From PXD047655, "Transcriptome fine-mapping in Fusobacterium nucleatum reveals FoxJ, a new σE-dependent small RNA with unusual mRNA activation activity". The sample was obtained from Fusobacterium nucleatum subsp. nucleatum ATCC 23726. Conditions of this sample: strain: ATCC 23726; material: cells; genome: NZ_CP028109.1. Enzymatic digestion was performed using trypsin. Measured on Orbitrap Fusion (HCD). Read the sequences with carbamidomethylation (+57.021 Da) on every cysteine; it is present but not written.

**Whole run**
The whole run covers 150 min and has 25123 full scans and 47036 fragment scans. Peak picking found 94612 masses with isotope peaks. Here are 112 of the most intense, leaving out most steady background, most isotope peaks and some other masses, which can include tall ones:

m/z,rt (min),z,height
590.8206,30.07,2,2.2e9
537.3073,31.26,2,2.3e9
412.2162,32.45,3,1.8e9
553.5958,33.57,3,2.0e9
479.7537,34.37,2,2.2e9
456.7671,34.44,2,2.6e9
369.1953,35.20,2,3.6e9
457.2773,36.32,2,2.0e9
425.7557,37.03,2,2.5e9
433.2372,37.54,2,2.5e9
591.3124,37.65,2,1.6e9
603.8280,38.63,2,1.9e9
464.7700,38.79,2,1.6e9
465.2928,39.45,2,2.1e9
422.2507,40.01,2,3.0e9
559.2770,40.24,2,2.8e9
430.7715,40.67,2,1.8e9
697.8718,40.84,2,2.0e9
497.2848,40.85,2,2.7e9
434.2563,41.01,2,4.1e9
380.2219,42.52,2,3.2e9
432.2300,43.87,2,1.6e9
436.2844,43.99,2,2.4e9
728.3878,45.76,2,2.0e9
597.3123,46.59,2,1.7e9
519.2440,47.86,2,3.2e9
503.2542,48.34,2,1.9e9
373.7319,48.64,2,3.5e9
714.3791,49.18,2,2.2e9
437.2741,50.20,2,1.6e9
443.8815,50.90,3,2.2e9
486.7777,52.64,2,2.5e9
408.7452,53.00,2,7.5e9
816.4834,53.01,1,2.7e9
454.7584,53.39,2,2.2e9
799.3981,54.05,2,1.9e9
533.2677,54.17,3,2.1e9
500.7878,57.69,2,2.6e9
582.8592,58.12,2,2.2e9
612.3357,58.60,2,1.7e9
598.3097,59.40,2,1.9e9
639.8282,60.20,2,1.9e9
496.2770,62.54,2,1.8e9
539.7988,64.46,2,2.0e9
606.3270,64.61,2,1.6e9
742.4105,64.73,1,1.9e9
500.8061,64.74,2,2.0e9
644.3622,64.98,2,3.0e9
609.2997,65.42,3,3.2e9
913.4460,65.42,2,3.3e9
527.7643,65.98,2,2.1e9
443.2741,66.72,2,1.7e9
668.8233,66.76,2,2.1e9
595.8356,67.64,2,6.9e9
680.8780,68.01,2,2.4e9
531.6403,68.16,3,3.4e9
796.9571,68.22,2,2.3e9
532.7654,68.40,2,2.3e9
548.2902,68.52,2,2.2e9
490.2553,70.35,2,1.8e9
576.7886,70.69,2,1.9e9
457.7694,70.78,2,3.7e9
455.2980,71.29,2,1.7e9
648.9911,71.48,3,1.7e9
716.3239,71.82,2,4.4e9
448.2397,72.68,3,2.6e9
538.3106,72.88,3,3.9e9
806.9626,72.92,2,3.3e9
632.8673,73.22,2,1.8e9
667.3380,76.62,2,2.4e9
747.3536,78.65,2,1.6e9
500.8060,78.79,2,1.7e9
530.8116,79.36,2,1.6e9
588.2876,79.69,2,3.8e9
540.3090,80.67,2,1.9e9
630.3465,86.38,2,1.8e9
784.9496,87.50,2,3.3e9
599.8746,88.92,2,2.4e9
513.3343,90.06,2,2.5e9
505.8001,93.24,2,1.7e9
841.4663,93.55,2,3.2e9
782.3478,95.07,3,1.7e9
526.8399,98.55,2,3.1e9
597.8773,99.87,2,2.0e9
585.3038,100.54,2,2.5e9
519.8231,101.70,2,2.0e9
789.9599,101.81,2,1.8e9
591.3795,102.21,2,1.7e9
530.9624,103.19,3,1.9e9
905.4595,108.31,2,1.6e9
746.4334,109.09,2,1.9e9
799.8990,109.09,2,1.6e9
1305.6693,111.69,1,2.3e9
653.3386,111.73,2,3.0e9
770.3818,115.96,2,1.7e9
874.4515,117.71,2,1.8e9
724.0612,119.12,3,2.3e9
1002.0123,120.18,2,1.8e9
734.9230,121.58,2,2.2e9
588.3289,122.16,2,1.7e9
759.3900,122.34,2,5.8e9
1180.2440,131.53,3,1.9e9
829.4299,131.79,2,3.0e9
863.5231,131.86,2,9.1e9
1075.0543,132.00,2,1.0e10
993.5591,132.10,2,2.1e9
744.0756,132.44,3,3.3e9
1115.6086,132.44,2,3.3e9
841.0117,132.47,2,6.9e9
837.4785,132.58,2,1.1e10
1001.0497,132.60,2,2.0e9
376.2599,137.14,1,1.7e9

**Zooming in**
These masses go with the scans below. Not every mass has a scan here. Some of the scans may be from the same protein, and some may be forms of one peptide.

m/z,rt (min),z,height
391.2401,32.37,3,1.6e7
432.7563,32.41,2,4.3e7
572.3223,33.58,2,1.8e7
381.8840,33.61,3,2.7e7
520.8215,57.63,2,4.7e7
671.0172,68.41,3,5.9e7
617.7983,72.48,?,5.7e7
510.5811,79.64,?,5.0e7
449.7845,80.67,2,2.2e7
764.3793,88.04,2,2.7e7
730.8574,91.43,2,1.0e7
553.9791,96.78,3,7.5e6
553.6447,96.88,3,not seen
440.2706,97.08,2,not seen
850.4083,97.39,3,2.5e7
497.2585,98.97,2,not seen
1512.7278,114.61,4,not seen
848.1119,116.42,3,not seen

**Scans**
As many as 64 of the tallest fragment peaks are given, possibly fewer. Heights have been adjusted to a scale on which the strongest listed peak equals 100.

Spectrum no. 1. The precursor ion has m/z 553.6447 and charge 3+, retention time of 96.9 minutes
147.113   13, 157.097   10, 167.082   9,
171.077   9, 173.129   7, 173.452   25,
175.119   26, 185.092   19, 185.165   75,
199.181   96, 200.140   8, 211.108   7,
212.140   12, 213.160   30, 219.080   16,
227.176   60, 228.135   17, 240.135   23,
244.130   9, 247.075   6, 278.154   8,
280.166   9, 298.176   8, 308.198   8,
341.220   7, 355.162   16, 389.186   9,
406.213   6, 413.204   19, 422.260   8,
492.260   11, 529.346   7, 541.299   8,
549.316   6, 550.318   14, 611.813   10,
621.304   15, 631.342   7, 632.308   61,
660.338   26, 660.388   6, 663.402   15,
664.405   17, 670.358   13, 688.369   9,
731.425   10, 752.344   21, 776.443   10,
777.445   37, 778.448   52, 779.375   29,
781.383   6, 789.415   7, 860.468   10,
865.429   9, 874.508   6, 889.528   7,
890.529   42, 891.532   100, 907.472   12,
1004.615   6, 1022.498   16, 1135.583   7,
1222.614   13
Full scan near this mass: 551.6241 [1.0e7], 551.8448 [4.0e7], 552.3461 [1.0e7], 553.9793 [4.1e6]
Ion assignments: 147.113 is y1+ +K, 278.154 is y2+ +M, 406.213 is y3+ +Q, 632.308 is y5+ +PE, 779.375 is y6+ +F, 907.472 is y7+ +K, 1022.498 is y8+ +D, 1135.583 is y9+ +L, 1222.614 is y10+ +S, 611.813 is y10++, 660.338 is y11++ +P, 227.176 is b2+ +LL, 389.186 is y3-NH3+, 199.181 is a2+, 280.166 is IPS-H2O internal, 298.176 is IPS internal, 355.162 is PEQ internal, 413.204 is PSLD internal, 541.299 is PSLDK internal, 688.369 is PSLDKF internal
Top candidate: LLIPSLDKFPEQMK
Posterior probability: 99%
Alternative assignments: none
Source protein: Uncharacterized protein (HMPREF0397_1122, D5RD37)

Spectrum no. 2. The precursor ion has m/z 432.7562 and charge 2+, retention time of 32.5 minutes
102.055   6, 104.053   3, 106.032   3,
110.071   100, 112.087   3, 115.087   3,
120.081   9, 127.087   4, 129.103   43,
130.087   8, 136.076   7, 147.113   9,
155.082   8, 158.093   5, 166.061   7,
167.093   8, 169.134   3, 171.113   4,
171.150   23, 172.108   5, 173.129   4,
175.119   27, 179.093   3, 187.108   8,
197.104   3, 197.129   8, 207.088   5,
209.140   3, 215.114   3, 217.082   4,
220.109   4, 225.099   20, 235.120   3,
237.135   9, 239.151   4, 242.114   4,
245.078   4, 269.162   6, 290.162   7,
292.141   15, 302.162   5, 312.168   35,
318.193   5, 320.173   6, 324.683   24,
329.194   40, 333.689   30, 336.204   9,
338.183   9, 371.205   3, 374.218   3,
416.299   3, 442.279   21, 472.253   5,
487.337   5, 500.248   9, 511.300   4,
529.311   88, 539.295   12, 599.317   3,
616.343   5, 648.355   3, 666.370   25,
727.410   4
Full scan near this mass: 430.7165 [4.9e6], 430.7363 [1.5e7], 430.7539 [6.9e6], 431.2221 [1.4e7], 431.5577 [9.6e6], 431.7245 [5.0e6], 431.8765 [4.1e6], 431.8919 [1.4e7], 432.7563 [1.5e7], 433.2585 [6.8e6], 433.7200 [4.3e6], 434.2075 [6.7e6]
Ion assignments: 175.119 is y1+ +R, 329.194 is y3+ +PG, 442.279 is y4+ +I, 529.311 is y5+ +S, 666.370 is y6+ +H, 333.689 is y6++, 336.204 is b3+ +VVH, 158.093 is y1-NH3+, 215.114 is y2-NH3+, 312.168 is y3-NH3+, 511.300 is y5-H2O+, 648.355 is y6-H2O+, 324.683 is y6-H2O++, 374.218 is y7-H2O++, 318.193 is b3-H2O+, 171.150 is a2+, 127.087 is PG-CO internal, 155.082 is PG internal, 197.104 is HS-CO internal, 207.088 is HS-H2O internal, 209.140 is VH-CO internal, 225.099 is HS internal, 237.135 is VH internal, 320.173 is HSI-H2O internal, 338.183 is HSI internal, 110.071 is imm(H), 112.087 is imm(R-NH3)
Top candidate: VVHSIPGR
Posterior probability: 99%
Alternative assignments: none
Source protein: Uncharacterized protein (HMPREF0397_1122, D5RD37)

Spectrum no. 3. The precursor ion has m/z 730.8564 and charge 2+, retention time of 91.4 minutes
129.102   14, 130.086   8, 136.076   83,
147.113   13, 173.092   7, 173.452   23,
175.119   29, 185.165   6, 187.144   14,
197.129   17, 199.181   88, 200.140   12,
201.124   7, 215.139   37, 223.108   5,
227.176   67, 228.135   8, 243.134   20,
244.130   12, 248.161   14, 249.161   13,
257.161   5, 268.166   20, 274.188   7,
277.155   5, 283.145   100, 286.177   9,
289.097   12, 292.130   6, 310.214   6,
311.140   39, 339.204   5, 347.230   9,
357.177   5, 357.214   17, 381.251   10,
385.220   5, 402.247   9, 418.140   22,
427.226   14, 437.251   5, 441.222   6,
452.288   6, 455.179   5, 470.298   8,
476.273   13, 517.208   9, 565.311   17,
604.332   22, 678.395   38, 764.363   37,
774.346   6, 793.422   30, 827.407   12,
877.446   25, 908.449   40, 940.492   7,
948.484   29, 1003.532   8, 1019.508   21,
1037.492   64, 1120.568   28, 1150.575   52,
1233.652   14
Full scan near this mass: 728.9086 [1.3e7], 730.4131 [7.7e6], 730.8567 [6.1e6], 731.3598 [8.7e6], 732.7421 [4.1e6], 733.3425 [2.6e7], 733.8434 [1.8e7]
Ion assignments: 175.119 is y1+ +R, 274.188 is y2+ +V, 402.247 is y3+ +Q, 565.311 is y4+ +Y, 678.395 is y5+ +L, 793.422 is y6+ +D, 908.449 is y7+ +D, 1037.492 is y8+ +E, 1150.575 is y9+ +I, 311.140 is b2+ +FY, 257.161 is y2-NH3+, 385.220 is y3-NH3+, 283.145 is a2+, 136.076 is imm(Y)
Top candidate: FYIEDDLYQVR
Posterior probability: 99%
Alternative assignments: none
Source protein: Polysaccharide deacetylase (FN1244, Q8RE76)
Another precursor seems to contribute: LIITAAICGAEVTK (2+, m/z 730.41): 147.113 is y1+, 227.176 is b2+, 248.161 is y2+, 347.230 is y3+, 476.273 is y4+, 604.332 is y6+, 764.363 is y7+, 877.446 is y8+, 948.484 is y9+, 1120.568 is y11+, 1233.652 is y12+

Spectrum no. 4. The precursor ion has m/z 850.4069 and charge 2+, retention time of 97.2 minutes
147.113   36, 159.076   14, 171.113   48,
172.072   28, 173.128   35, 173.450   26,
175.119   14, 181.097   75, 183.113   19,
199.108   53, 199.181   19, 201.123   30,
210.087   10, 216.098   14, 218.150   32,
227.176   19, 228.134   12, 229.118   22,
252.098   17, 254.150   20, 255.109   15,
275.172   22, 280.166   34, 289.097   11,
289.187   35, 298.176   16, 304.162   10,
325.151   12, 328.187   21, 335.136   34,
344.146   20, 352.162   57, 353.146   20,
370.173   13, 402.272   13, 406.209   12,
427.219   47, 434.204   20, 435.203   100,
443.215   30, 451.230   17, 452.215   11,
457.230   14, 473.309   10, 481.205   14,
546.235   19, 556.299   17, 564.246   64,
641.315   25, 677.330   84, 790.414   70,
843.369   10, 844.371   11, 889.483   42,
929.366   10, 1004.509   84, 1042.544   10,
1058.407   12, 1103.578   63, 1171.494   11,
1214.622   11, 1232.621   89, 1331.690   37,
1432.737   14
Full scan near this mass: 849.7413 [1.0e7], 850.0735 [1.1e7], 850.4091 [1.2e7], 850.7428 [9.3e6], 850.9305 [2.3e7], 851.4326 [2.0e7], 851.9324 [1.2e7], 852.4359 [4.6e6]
Ion assignments: -
Top candidate: no peptide assigned
Several fragments fit a peptide of similar m/z: GNPTVEVDVILECGAK (2+, m/z 850.93): 147.113 is y1+, 172.072 is b2+, 218.150 is y2+, 275.172 is y3+, 370.173 is b4+, 435.203 is y4+, 564.246 is y5+, 677.330 is y6+, 790.414 is y7+, 889.483 is y8+, 1004.509 is y9+, 1103.578 is y10+, 1232.621 is y11+, 1331.690 is y12+, 1432.737 is y13+

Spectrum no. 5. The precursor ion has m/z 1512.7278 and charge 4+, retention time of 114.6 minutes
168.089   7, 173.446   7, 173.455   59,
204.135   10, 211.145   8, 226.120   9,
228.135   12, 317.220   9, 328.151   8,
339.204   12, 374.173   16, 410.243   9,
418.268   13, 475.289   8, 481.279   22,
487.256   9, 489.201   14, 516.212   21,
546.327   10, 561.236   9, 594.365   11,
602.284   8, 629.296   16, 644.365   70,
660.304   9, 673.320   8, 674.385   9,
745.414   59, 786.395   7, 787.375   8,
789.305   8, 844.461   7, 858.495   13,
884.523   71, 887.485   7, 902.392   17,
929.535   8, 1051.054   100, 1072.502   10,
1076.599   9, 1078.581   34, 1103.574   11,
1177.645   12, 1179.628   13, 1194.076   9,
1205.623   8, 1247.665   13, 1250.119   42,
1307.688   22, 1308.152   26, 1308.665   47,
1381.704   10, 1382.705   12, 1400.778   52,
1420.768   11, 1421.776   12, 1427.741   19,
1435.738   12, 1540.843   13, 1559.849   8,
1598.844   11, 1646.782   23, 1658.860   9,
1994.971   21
Ion assignments: -
Top candidate: unidentified

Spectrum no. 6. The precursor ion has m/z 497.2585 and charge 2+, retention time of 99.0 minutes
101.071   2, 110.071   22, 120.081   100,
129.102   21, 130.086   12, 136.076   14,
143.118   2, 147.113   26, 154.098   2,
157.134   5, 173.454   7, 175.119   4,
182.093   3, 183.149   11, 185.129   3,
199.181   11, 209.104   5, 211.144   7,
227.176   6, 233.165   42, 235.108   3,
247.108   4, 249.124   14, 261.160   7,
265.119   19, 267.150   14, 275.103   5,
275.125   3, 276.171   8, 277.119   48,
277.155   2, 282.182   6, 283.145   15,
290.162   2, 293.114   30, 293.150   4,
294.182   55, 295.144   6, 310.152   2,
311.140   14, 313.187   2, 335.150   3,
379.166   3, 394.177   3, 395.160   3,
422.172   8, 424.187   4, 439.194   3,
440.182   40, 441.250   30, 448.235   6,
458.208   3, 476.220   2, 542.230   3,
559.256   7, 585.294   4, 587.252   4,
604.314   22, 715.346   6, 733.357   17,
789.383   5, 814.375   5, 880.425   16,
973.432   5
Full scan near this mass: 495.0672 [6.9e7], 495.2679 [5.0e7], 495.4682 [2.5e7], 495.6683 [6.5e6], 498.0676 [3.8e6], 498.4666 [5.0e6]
Ion assignments: 147.113 is y1+ +K, 294.182 is y2+ +F, 441.250 is y3+ +F, 604.314 is y4+ +Y, 733.357 is y5+ +E, 880.425 is y6+ +F, 261.160 is b2+ +IF, 129.102 is y1-H2O+, 130.086 is y1-NH3+, 276.171 is y2-H2O+, 277.155 is y2-NH3+, 715.346 is y5-H2O+, 233.165 is a2+, 249.124 is FE-CO internal, 265.119 is EY-CO internal, 267.150 is FF-CO internal, 275.103 is EY-H2O internal, 277.119 is FE internal, 283.145 is YF-CO internal, 293.114 is EY internal, 295.144 is FF internal, 311.140 is YF internal, 422.172 is FEY-H2O internal, 440.182 is FEY internal, 458.208 is YFF internal, 587.252 is FEYF internal, 120.081 is imm(F), 136.076 is imm(Y)
Top candidate: IFEYFFK
Posterior probability: 99%
Alternative assignments: none
Source protein: Polysaccharide deacetylase (FN1244, Q8RE76)

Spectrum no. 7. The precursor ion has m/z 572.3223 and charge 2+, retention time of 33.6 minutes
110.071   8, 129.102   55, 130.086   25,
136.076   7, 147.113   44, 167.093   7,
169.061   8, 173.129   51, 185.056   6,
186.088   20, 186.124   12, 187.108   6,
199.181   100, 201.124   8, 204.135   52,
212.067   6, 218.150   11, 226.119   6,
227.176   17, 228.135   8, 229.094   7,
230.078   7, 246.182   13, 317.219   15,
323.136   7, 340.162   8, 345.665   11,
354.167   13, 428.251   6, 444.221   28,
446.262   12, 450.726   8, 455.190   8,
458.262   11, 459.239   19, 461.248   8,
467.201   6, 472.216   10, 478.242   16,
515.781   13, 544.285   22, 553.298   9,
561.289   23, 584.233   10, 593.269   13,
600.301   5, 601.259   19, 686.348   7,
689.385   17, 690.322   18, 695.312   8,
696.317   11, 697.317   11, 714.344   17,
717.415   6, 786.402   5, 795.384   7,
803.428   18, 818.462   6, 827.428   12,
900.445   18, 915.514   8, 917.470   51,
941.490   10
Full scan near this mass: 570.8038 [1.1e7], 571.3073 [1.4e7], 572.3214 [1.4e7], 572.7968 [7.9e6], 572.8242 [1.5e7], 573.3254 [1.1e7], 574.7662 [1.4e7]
Ion assignments: 147.113 is y1+ +K, 204.135 is y2+ +G, 317.219 is y3+ +I, 446.262 is y4+ +E, 561.289 is y5+ +D, 689.385 is y6+ +K, 803.428 is y7+ +N, 917.470 is y8+ +N, 459.239 is y8++, 515.781 is y9++ +I, 227.176 is b2+ +LI, 827.428 is b7+, 129.102 is y1-H2O+, 130.086 is y1-NH3+, 186.124 is y2-H2O+, 187.108 is y2-NH3+, 428.251 is y4-H2O+, 786.402 is y7-NH3+, 900.445 is y8-NH3+, 450.726 is y8-NH3++, 199.181 is a2+, 228.135 is IN internal, 229.094 is NN internal, 472.216 is NNKD internal
Top candidate: LINNKDEIGK
Posterior probability: 99%
Alternative assignments: none
Source protein: Polysaccharide deacetylase (FN1244, Q8RE76)

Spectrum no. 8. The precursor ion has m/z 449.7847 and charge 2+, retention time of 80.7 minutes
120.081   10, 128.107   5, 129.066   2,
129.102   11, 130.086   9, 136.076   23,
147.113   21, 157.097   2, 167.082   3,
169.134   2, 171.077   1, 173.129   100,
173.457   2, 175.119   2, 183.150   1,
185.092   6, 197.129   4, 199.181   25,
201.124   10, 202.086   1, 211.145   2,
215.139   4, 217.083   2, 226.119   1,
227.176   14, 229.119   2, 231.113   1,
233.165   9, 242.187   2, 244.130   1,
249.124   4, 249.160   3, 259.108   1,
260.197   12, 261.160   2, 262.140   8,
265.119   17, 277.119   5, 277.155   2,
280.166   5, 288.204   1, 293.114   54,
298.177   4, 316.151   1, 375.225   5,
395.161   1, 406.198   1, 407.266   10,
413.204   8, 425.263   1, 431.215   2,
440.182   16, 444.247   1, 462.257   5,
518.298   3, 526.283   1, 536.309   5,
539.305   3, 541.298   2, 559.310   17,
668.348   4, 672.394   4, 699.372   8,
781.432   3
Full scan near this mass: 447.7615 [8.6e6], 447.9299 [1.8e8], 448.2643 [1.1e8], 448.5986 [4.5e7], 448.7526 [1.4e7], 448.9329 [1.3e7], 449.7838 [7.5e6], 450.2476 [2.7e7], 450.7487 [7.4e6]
Against scan 1, the neutral mass is about 760.36 Da lighter. Shared peaks include that scan's b2+ and y1+. Shifted by that mass: that scan's y8+ to 262.140 (y2+ here), y9+ to 375.225 (y3+ here), y10+ to 462.257 (y4+ here).
Ion assignments: 147.113 is y1+ +K, 262.140 is y2+ +D, 375.225 is y3+ +L, 462.257 is y4+ +S, 559.310 is y5+ +P, 672.394 is y6+ +I, 227.176 is b2+ +LL, 129.102 is y1-H2O+, 130.086 is y1-NH3+, 244.130 is y2-H2O+, 444.247 is y4-H2O+, 541.298 is y5-H2O+, 199.181 is a2+, 280.166 is IPS-H2O internal, 298.177 is IPS internal, 316.151 is SLD internal, 413.204 is PSLD internal
Top candidate: LLIPSLDK
Posterior probability: 99%
Alternative assignments: none
Source protein: Uncharacterized protein (HMPREF0397_1122, D5RD37)

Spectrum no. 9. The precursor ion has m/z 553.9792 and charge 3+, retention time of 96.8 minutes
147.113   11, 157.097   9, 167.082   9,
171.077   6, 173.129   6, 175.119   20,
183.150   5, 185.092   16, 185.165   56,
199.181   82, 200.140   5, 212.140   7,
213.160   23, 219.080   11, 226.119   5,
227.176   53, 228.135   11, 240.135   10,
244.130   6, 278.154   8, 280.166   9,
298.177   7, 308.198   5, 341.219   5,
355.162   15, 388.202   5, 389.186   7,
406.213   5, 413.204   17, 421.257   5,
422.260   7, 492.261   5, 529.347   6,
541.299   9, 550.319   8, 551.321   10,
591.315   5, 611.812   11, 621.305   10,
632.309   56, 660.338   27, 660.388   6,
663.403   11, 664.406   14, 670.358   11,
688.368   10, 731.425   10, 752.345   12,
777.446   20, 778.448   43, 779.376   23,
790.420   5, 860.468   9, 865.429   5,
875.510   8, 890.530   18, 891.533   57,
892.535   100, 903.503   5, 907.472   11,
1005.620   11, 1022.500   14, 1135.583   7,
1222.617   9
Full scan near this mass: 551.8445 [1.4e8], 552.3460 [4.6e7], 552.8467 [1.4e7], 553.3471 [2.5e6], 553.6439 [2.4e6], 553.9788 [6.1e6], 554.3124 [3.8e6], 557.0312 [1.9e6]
Ion assignments: 147.113 is y1+ +K, 278.154 is y2+ +M, 406.213 is y3+ +Q, 632.309 is y5+ +PE, 779.376 is y6+ +F, 907.472 is y7+ +K, 1022.500 is y8+ +D, 1135.583 is y9+ +L, 1222.617 is y10+ +S, 611.812 is y10++, 660.338 is y11++ +P, 227.176 is b2+ +LL, 388.202 is y3-H2O+, 389.186 is y3-NH3+, 199.181 is a2+, 280.166 is IPS-H2O internal, 298.177 is IPS internal, 355.162 is PEQ internal, 413.204 is PSLD internal, 541.299 is PSLDK internal, 688.368 is PSLDKF internal
Top candidate: LLIPSLDKFPEQMK at M+1
Posterior probability: 99%
Alternative assignments: none
Source protein: Uncharacterized protein (HMPREF0397_1122, D5RD37)

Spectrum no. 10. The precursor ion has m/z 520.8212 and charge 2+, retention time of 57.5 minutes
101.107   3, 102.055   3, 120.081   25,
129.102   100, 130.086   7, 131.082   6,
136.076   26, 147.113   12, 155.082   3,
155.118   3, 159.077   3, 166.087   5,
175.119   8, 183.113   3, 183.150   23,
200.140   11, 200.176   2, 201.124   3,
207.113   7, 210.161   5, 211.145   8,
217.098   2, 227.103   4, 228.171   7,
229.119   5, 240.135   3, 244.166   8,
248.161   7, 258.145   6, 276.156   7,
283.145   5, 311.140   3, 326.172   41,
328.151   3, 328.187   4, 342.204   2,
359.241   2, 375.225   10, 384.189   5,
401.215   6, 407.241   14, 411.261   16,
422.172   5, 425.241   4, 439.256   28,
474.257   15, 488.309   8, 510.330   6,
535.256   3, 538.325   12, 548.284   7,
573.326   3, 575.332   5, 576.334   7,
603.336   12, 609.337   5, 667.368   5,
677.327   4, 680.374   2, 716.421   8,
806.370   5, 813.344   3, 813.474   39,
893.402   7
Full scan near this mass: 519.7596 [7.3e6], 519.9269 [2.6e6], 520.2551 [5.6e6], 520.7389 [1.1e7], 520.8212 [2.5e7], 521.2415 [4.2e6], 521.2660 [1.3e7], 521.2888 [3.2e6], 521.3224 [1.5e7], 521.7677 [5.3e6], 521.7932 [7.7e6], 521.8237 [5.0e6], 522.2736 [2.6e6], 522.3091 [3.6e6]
Ion assignments: 147.113 is y1+ +K, 276.156 is y2+ +E, 375.225 is y3+ +V, 488.309 is y4+ +I, 603.336 is y5+ +D, 716.421 is y6+ +L, 813.474 is y7+ +P, 407.241 is y7++, 228.171 is b2+ +KV, 129.102 is y1-H2O+, 130.086 is y1-NH3+, 258.145 is y2-H2O+, 210.161 is b2-H2O+, 211.145 is b2-NH3+, 439.256 is b8-NH3++, 101.107 is a1+, 200.176 is a2+, 326.172 is PLD internal, 328.187 is DIV internal, 342.204 is LDI internal, 425.241 is VPLD internal, 538.325 is PLDIV internal, 667.368 is PLDIVE internal, 102.055 is imm(E)
Top candidate: KVPLDIVEK
Posterior probability: 99%
Alternative assignments: none
Source protein: Uncharacterized protein (HMPREF0397_0296, D5RAR1)

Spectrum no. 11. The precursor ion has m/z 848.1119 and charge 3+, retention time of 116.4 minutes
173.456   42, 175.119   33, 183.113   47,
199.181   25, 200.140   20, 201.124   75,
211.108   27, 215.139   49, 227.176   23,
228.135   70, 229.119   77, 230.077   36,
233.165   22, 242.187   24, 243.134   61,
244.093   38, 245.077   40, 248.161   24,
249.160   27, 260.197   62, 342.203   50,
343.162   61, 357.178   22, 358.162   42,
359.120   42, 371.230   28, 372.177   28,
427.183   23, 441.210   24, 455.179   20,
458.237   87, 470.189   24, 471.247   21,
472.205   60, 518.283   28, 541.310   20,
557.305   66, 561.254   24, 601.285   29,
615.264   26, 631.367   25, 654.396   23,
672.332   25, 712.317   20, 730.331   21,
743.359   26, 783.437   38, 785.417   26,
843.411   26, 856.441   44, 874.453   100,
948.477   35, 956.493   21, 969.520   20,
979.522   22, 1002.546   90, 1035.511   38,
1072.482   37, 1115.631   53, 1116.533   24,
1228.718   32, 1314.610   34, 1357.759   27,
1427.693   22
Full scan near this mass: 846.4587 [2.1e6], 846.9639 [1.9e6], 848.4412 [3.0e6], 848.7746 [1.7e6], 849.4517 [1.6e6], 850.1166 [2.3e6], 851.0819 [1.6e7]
Ion assignments: 260.197 is y2+ +IK, 518.283 is y4+ +EE, 631.367 is y5+ +L, 874.453 is y7+ +NE, 1002.546 is y8+ +K, 1115.631 is y9+ +I, 1228.718 is y10+ +I, 1357.759 is y11+ +E, 979.522 is y16++, 228.135 is b2+ +LN, 343.162 is b3+ +D, 472.205 is b4+ +E, 1072.482 is b9+, 1314.610 is b11+ +IE, 1427.693 is b12+ +I, 242.187 is y2-H2O+, 371.230 is y3-H2O+, 856.441 is y7-H2O+, 211.108 is b2-NH3+, 455.179 is b4-NH3+, 200.140 is a2+, 357.178 is NEL internal, 358.162 is DEI internal, 359.120 is NDE internal, 372.177 is EIE internal, 471.247 is DIEI internal
Top candidate: LNDEIEDKDIEIIKNELEEIK
Posterior probability: 99%
Alternative assignments: none
Source protein: Uncharacterized protein (HMPREF0397_0296, D5RAR1)

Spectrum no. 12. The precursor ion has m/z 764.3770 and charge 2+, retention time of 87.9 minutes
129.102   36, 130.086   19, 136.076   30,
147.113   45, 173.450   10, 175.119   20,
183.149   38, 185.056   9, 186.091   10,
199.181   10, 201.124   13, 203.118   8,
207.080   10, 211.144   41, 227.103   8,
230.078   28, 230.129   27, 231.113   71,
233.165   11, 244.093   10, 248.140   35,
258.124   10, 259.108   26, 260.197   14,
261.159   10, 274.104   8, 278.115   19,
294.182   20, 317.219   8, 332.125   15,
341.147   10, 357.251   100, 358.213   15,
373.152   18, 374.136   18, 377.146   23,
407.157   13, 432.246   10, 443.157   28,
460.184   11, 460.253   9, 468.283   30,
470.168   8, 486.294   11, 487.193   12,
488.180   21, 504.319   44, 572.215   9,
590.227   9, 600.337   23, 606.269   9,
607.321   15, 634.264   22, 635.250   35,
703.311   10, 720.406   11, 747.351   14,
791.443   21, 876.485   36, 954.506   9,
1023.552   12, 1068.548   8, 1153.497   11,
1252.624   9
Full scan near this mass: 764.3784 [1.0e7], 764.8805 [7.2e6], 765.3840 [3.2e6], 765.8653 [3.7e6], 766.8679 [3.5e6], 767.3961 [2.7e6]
Ion assignments: 147.113 is y1+ +K, 260.197 is y2+ +I, 357.251 is y3+ +P, 486.294 is y4+ +E, 600.337 is y5+ +N, 876.485 is y7+ +IY, 1023.552 is y8+ +F, 1252.624 is y10+ +DN, 129.102 is y1-H2O+, 130.086 is y1-NH3+, 468.283 is y4-H2O+, 258.124 is b2-H2O+, 259.108 is b2-NH3+, 373.152 is b3-H2O+, 374.136 is b3-NH3+, 487.193 is b4-H2O+, 488.180 is b4-NH3+, 634.264 is b5-H2O+, 635.250 is b5-NH3+, 747.351 is b6-H2O+, 1153.497 is b9-H2O+, 248.140 is a2+, 183.149 is PI-CO internal, 211.144 is PI internal, 227.103 is EP internal, 230.078 is DN internal, 233.165 is FI-CO internal, 244.093 is NE internal, 261.159 is FI internal, 278.115 is YN internal, 341.147 is NEP internal, 377.146 is FDN internal, 407.157 is YNE internal, 136.076 is imm(Y)
Top candidate: QFDNFIYNEPIK
Posterior probability: 99%
Alternative assignments: none
Source protein: Uncharacterized protein (HMPREF0397_0296, D5RAR1)
Another precursor seems to contribute: SGEADNYAIFGIDR (2+, m/z 764.36): 175.119 is y1+, 274.104 is b3+, 460.253 is y4+, 607.321 is y5+, 720.406 is y6+, 791.443 is y7+, 954.506 is y8+, 1068.548 is y9+

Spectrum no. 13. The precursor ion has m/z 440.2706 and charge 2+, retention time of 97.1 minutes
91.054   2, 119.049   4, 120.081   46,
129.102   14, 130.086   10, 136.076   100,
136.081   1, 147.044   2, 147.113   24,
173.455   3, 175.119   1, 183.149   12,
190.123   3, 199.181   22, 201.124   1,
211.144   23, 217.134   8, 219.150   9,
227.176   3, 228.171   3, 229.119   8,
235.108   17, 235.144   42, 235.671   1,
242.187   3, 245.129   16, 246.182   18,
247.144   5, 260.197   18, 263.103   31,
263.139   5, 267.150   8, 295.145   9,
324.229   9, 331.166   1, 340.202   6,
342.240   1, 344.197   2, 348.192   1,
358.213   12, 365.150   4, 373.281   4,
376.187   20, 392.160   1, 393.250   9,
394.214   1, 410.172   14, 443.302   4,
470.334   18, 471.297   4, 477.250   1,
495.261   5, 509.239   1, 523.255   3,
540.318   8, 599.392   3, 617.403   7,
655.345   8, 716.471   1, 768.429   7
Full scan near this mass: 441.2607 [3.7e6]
Ion assignments: 147.113 is y1+ +K, 260.197 is y2+ +L, 373.281 is y3+ +L, 470.334 is y4+ +P, 235.671 is y4++, 617.403 is y5+ +F, 716.471 is y6+ +V, 263.139 is b2+ +YV, 129.102 is y1-H2O+, 130.086 is y1-NH3+, 242.187 is y2-H2O+, 245.129 is b2-H2O+, 235.144 is a2+, 183.149 is PL-CO internal, 211.144 is PL internal, 219.150 is VF-CO internal, 247.144 is VF internal, 324.229 is PLL internal, 344.197 is VFP internal, 358.213 is FPL internal, 471.297 is FPLL internal, 120.081 is imm(F), 136.076 is imm(Y)
Top candidate: YVFPLLK
Posterior probability: 99%
Alternative assignments: none
Source protein: Polysaccharide deacetylase (HMPREF0397_2065, D5RFT0)
Another precursor seems to contribute: ILDFFVK (2+, m/z 441.26): 227.176 is b2+, 246.182 is y2+, 393.250 is y3+, 540.318 is y4+, 655.345 is y5+, 768.429 is y6+

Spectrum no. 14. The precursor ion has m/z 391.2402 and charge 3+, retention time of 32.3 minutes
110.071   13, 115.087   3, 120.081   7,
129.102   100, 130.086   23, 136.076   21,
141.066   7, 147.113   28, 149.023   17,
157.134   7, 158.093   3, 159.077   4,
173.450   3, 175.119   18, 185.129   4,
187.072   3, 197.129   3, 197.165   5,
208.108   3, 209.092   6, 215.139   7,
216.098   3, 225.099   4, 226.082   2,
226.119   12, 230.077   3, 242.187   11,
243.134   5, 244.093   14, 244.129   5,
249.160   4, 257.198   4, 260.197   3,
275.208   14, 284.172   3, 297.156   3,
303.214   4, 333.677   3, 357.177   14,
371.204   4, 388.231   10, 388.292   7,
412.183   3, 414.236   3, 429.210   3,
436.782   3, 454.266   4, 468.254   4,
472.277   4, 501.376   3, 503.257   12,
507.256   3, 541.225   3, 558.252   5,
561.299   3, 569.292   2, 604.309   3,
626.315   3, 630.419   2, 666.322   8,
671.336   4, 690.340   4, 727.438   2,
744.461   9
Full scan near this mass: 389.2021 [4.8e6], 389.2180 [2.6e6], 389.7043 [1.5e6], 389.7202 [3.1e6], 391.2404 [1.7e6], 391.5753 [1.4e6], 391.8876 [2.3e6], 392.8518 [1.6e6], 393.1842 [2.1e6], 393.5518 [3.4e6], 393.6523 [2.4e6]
Ion assignments: 147.113 is y1+ +K, 275.208 is y2+ +K, 388.292 is y3+ +L, 501.376 is y4+ +I, 630.419 is y5+ +E, 744.461 is y6+ +N, 436.782 is y7++ +K, 185.129 is b2+ +IA, 671.336 is b6+, 129.102 is y1-H2O+, 130.086 is y1-NH3+, 257.198 is y2-H2O+, 727.438 is y6-NH3+, 157.134 is a2+, 357.177 is NEI internal, 429.210 is ADKN internal
Top candidate: IADKNEILKK
Posterior probability: 99%
Alternative assignments: none
Source protein: Polysaccharide deacetylase (HMPREF0397_2065, D5RFT0)

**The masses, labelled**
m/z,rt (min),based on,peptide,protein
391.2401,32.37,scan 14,IADKNEILKK,Polysaccharide deacetylase (D5RFT0)
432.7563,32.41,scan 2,VVHSIPGR,Uncharacterized protein (D5RD37)
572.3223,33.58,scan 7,LINNKDEIGK,Polysaccharide deacetylase (Q8RE76)
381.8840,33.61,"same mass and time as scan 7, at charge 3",LINNKDEIGK,Polysaccharide deacetylase (Q8RE76)
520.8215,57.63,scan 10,KVPLDIVEK,Uncharacterized protein (D5RAR1)
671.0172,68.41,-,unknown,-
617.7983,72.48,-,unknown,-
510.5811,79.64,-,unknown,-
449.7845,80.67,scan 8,LLIPSLDK,Uncharacterized protein (D5RD37)
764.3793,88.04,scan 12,QFDNFIYNEPIK,Uncharacterized protein (D5RAR1)
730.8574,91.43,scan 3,FYIEDDLYQVR,Polysaccharide deacetylase (Q8RE76)
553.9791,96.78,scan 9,LLIPSLDKFPEQMK at M+1,Uncharacterized protein (D5RD37)
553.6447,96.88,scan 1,LLIPSLDKFPEQMK,Uncharacterized protein (D5RD37)
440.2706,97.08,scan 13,YVFPLLK,Polysaccharide deacetylase (D5RFT0)
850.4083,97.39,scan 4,unknown,-
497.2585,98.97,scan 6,IFEYFFK,Polysaccharide deacetylase (Q8RE76)
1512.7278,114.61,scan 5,unknown,-
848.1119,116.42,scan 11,LNDEIEDKDIEIIKNELEEIK,Uncharacterized protein (D5RAR1)

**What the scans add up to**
- Scans 1, 2, 8 and 9: 3 peptides of Uncharacterized protein (HMPREF0397_1122, D5RD37). These scans cover residues 18-25 and 28-41 of its 127 residues.
- Scans 3, 6 and 7: 3 peptides of Polysaccharide deacetylase (FN1244, Q8RE76). These scans cover residues 4-10, 21-30 and 213-223 of its 250 residues.
- Scans 10, 11 and 12: 3 peptides of Uncharacterized protein (HMPREF0397_0296, D5RAR1). These scans cover residues 100-111, 164-172 and 187-207 of its 212 residues.
- Scans 13 and 14: 2 peptides of Polysaccharide deacetylase (HMPREF0397_2065, D5RFT0). These scans cover residues 93-99 and 242-251 of its 370 residues.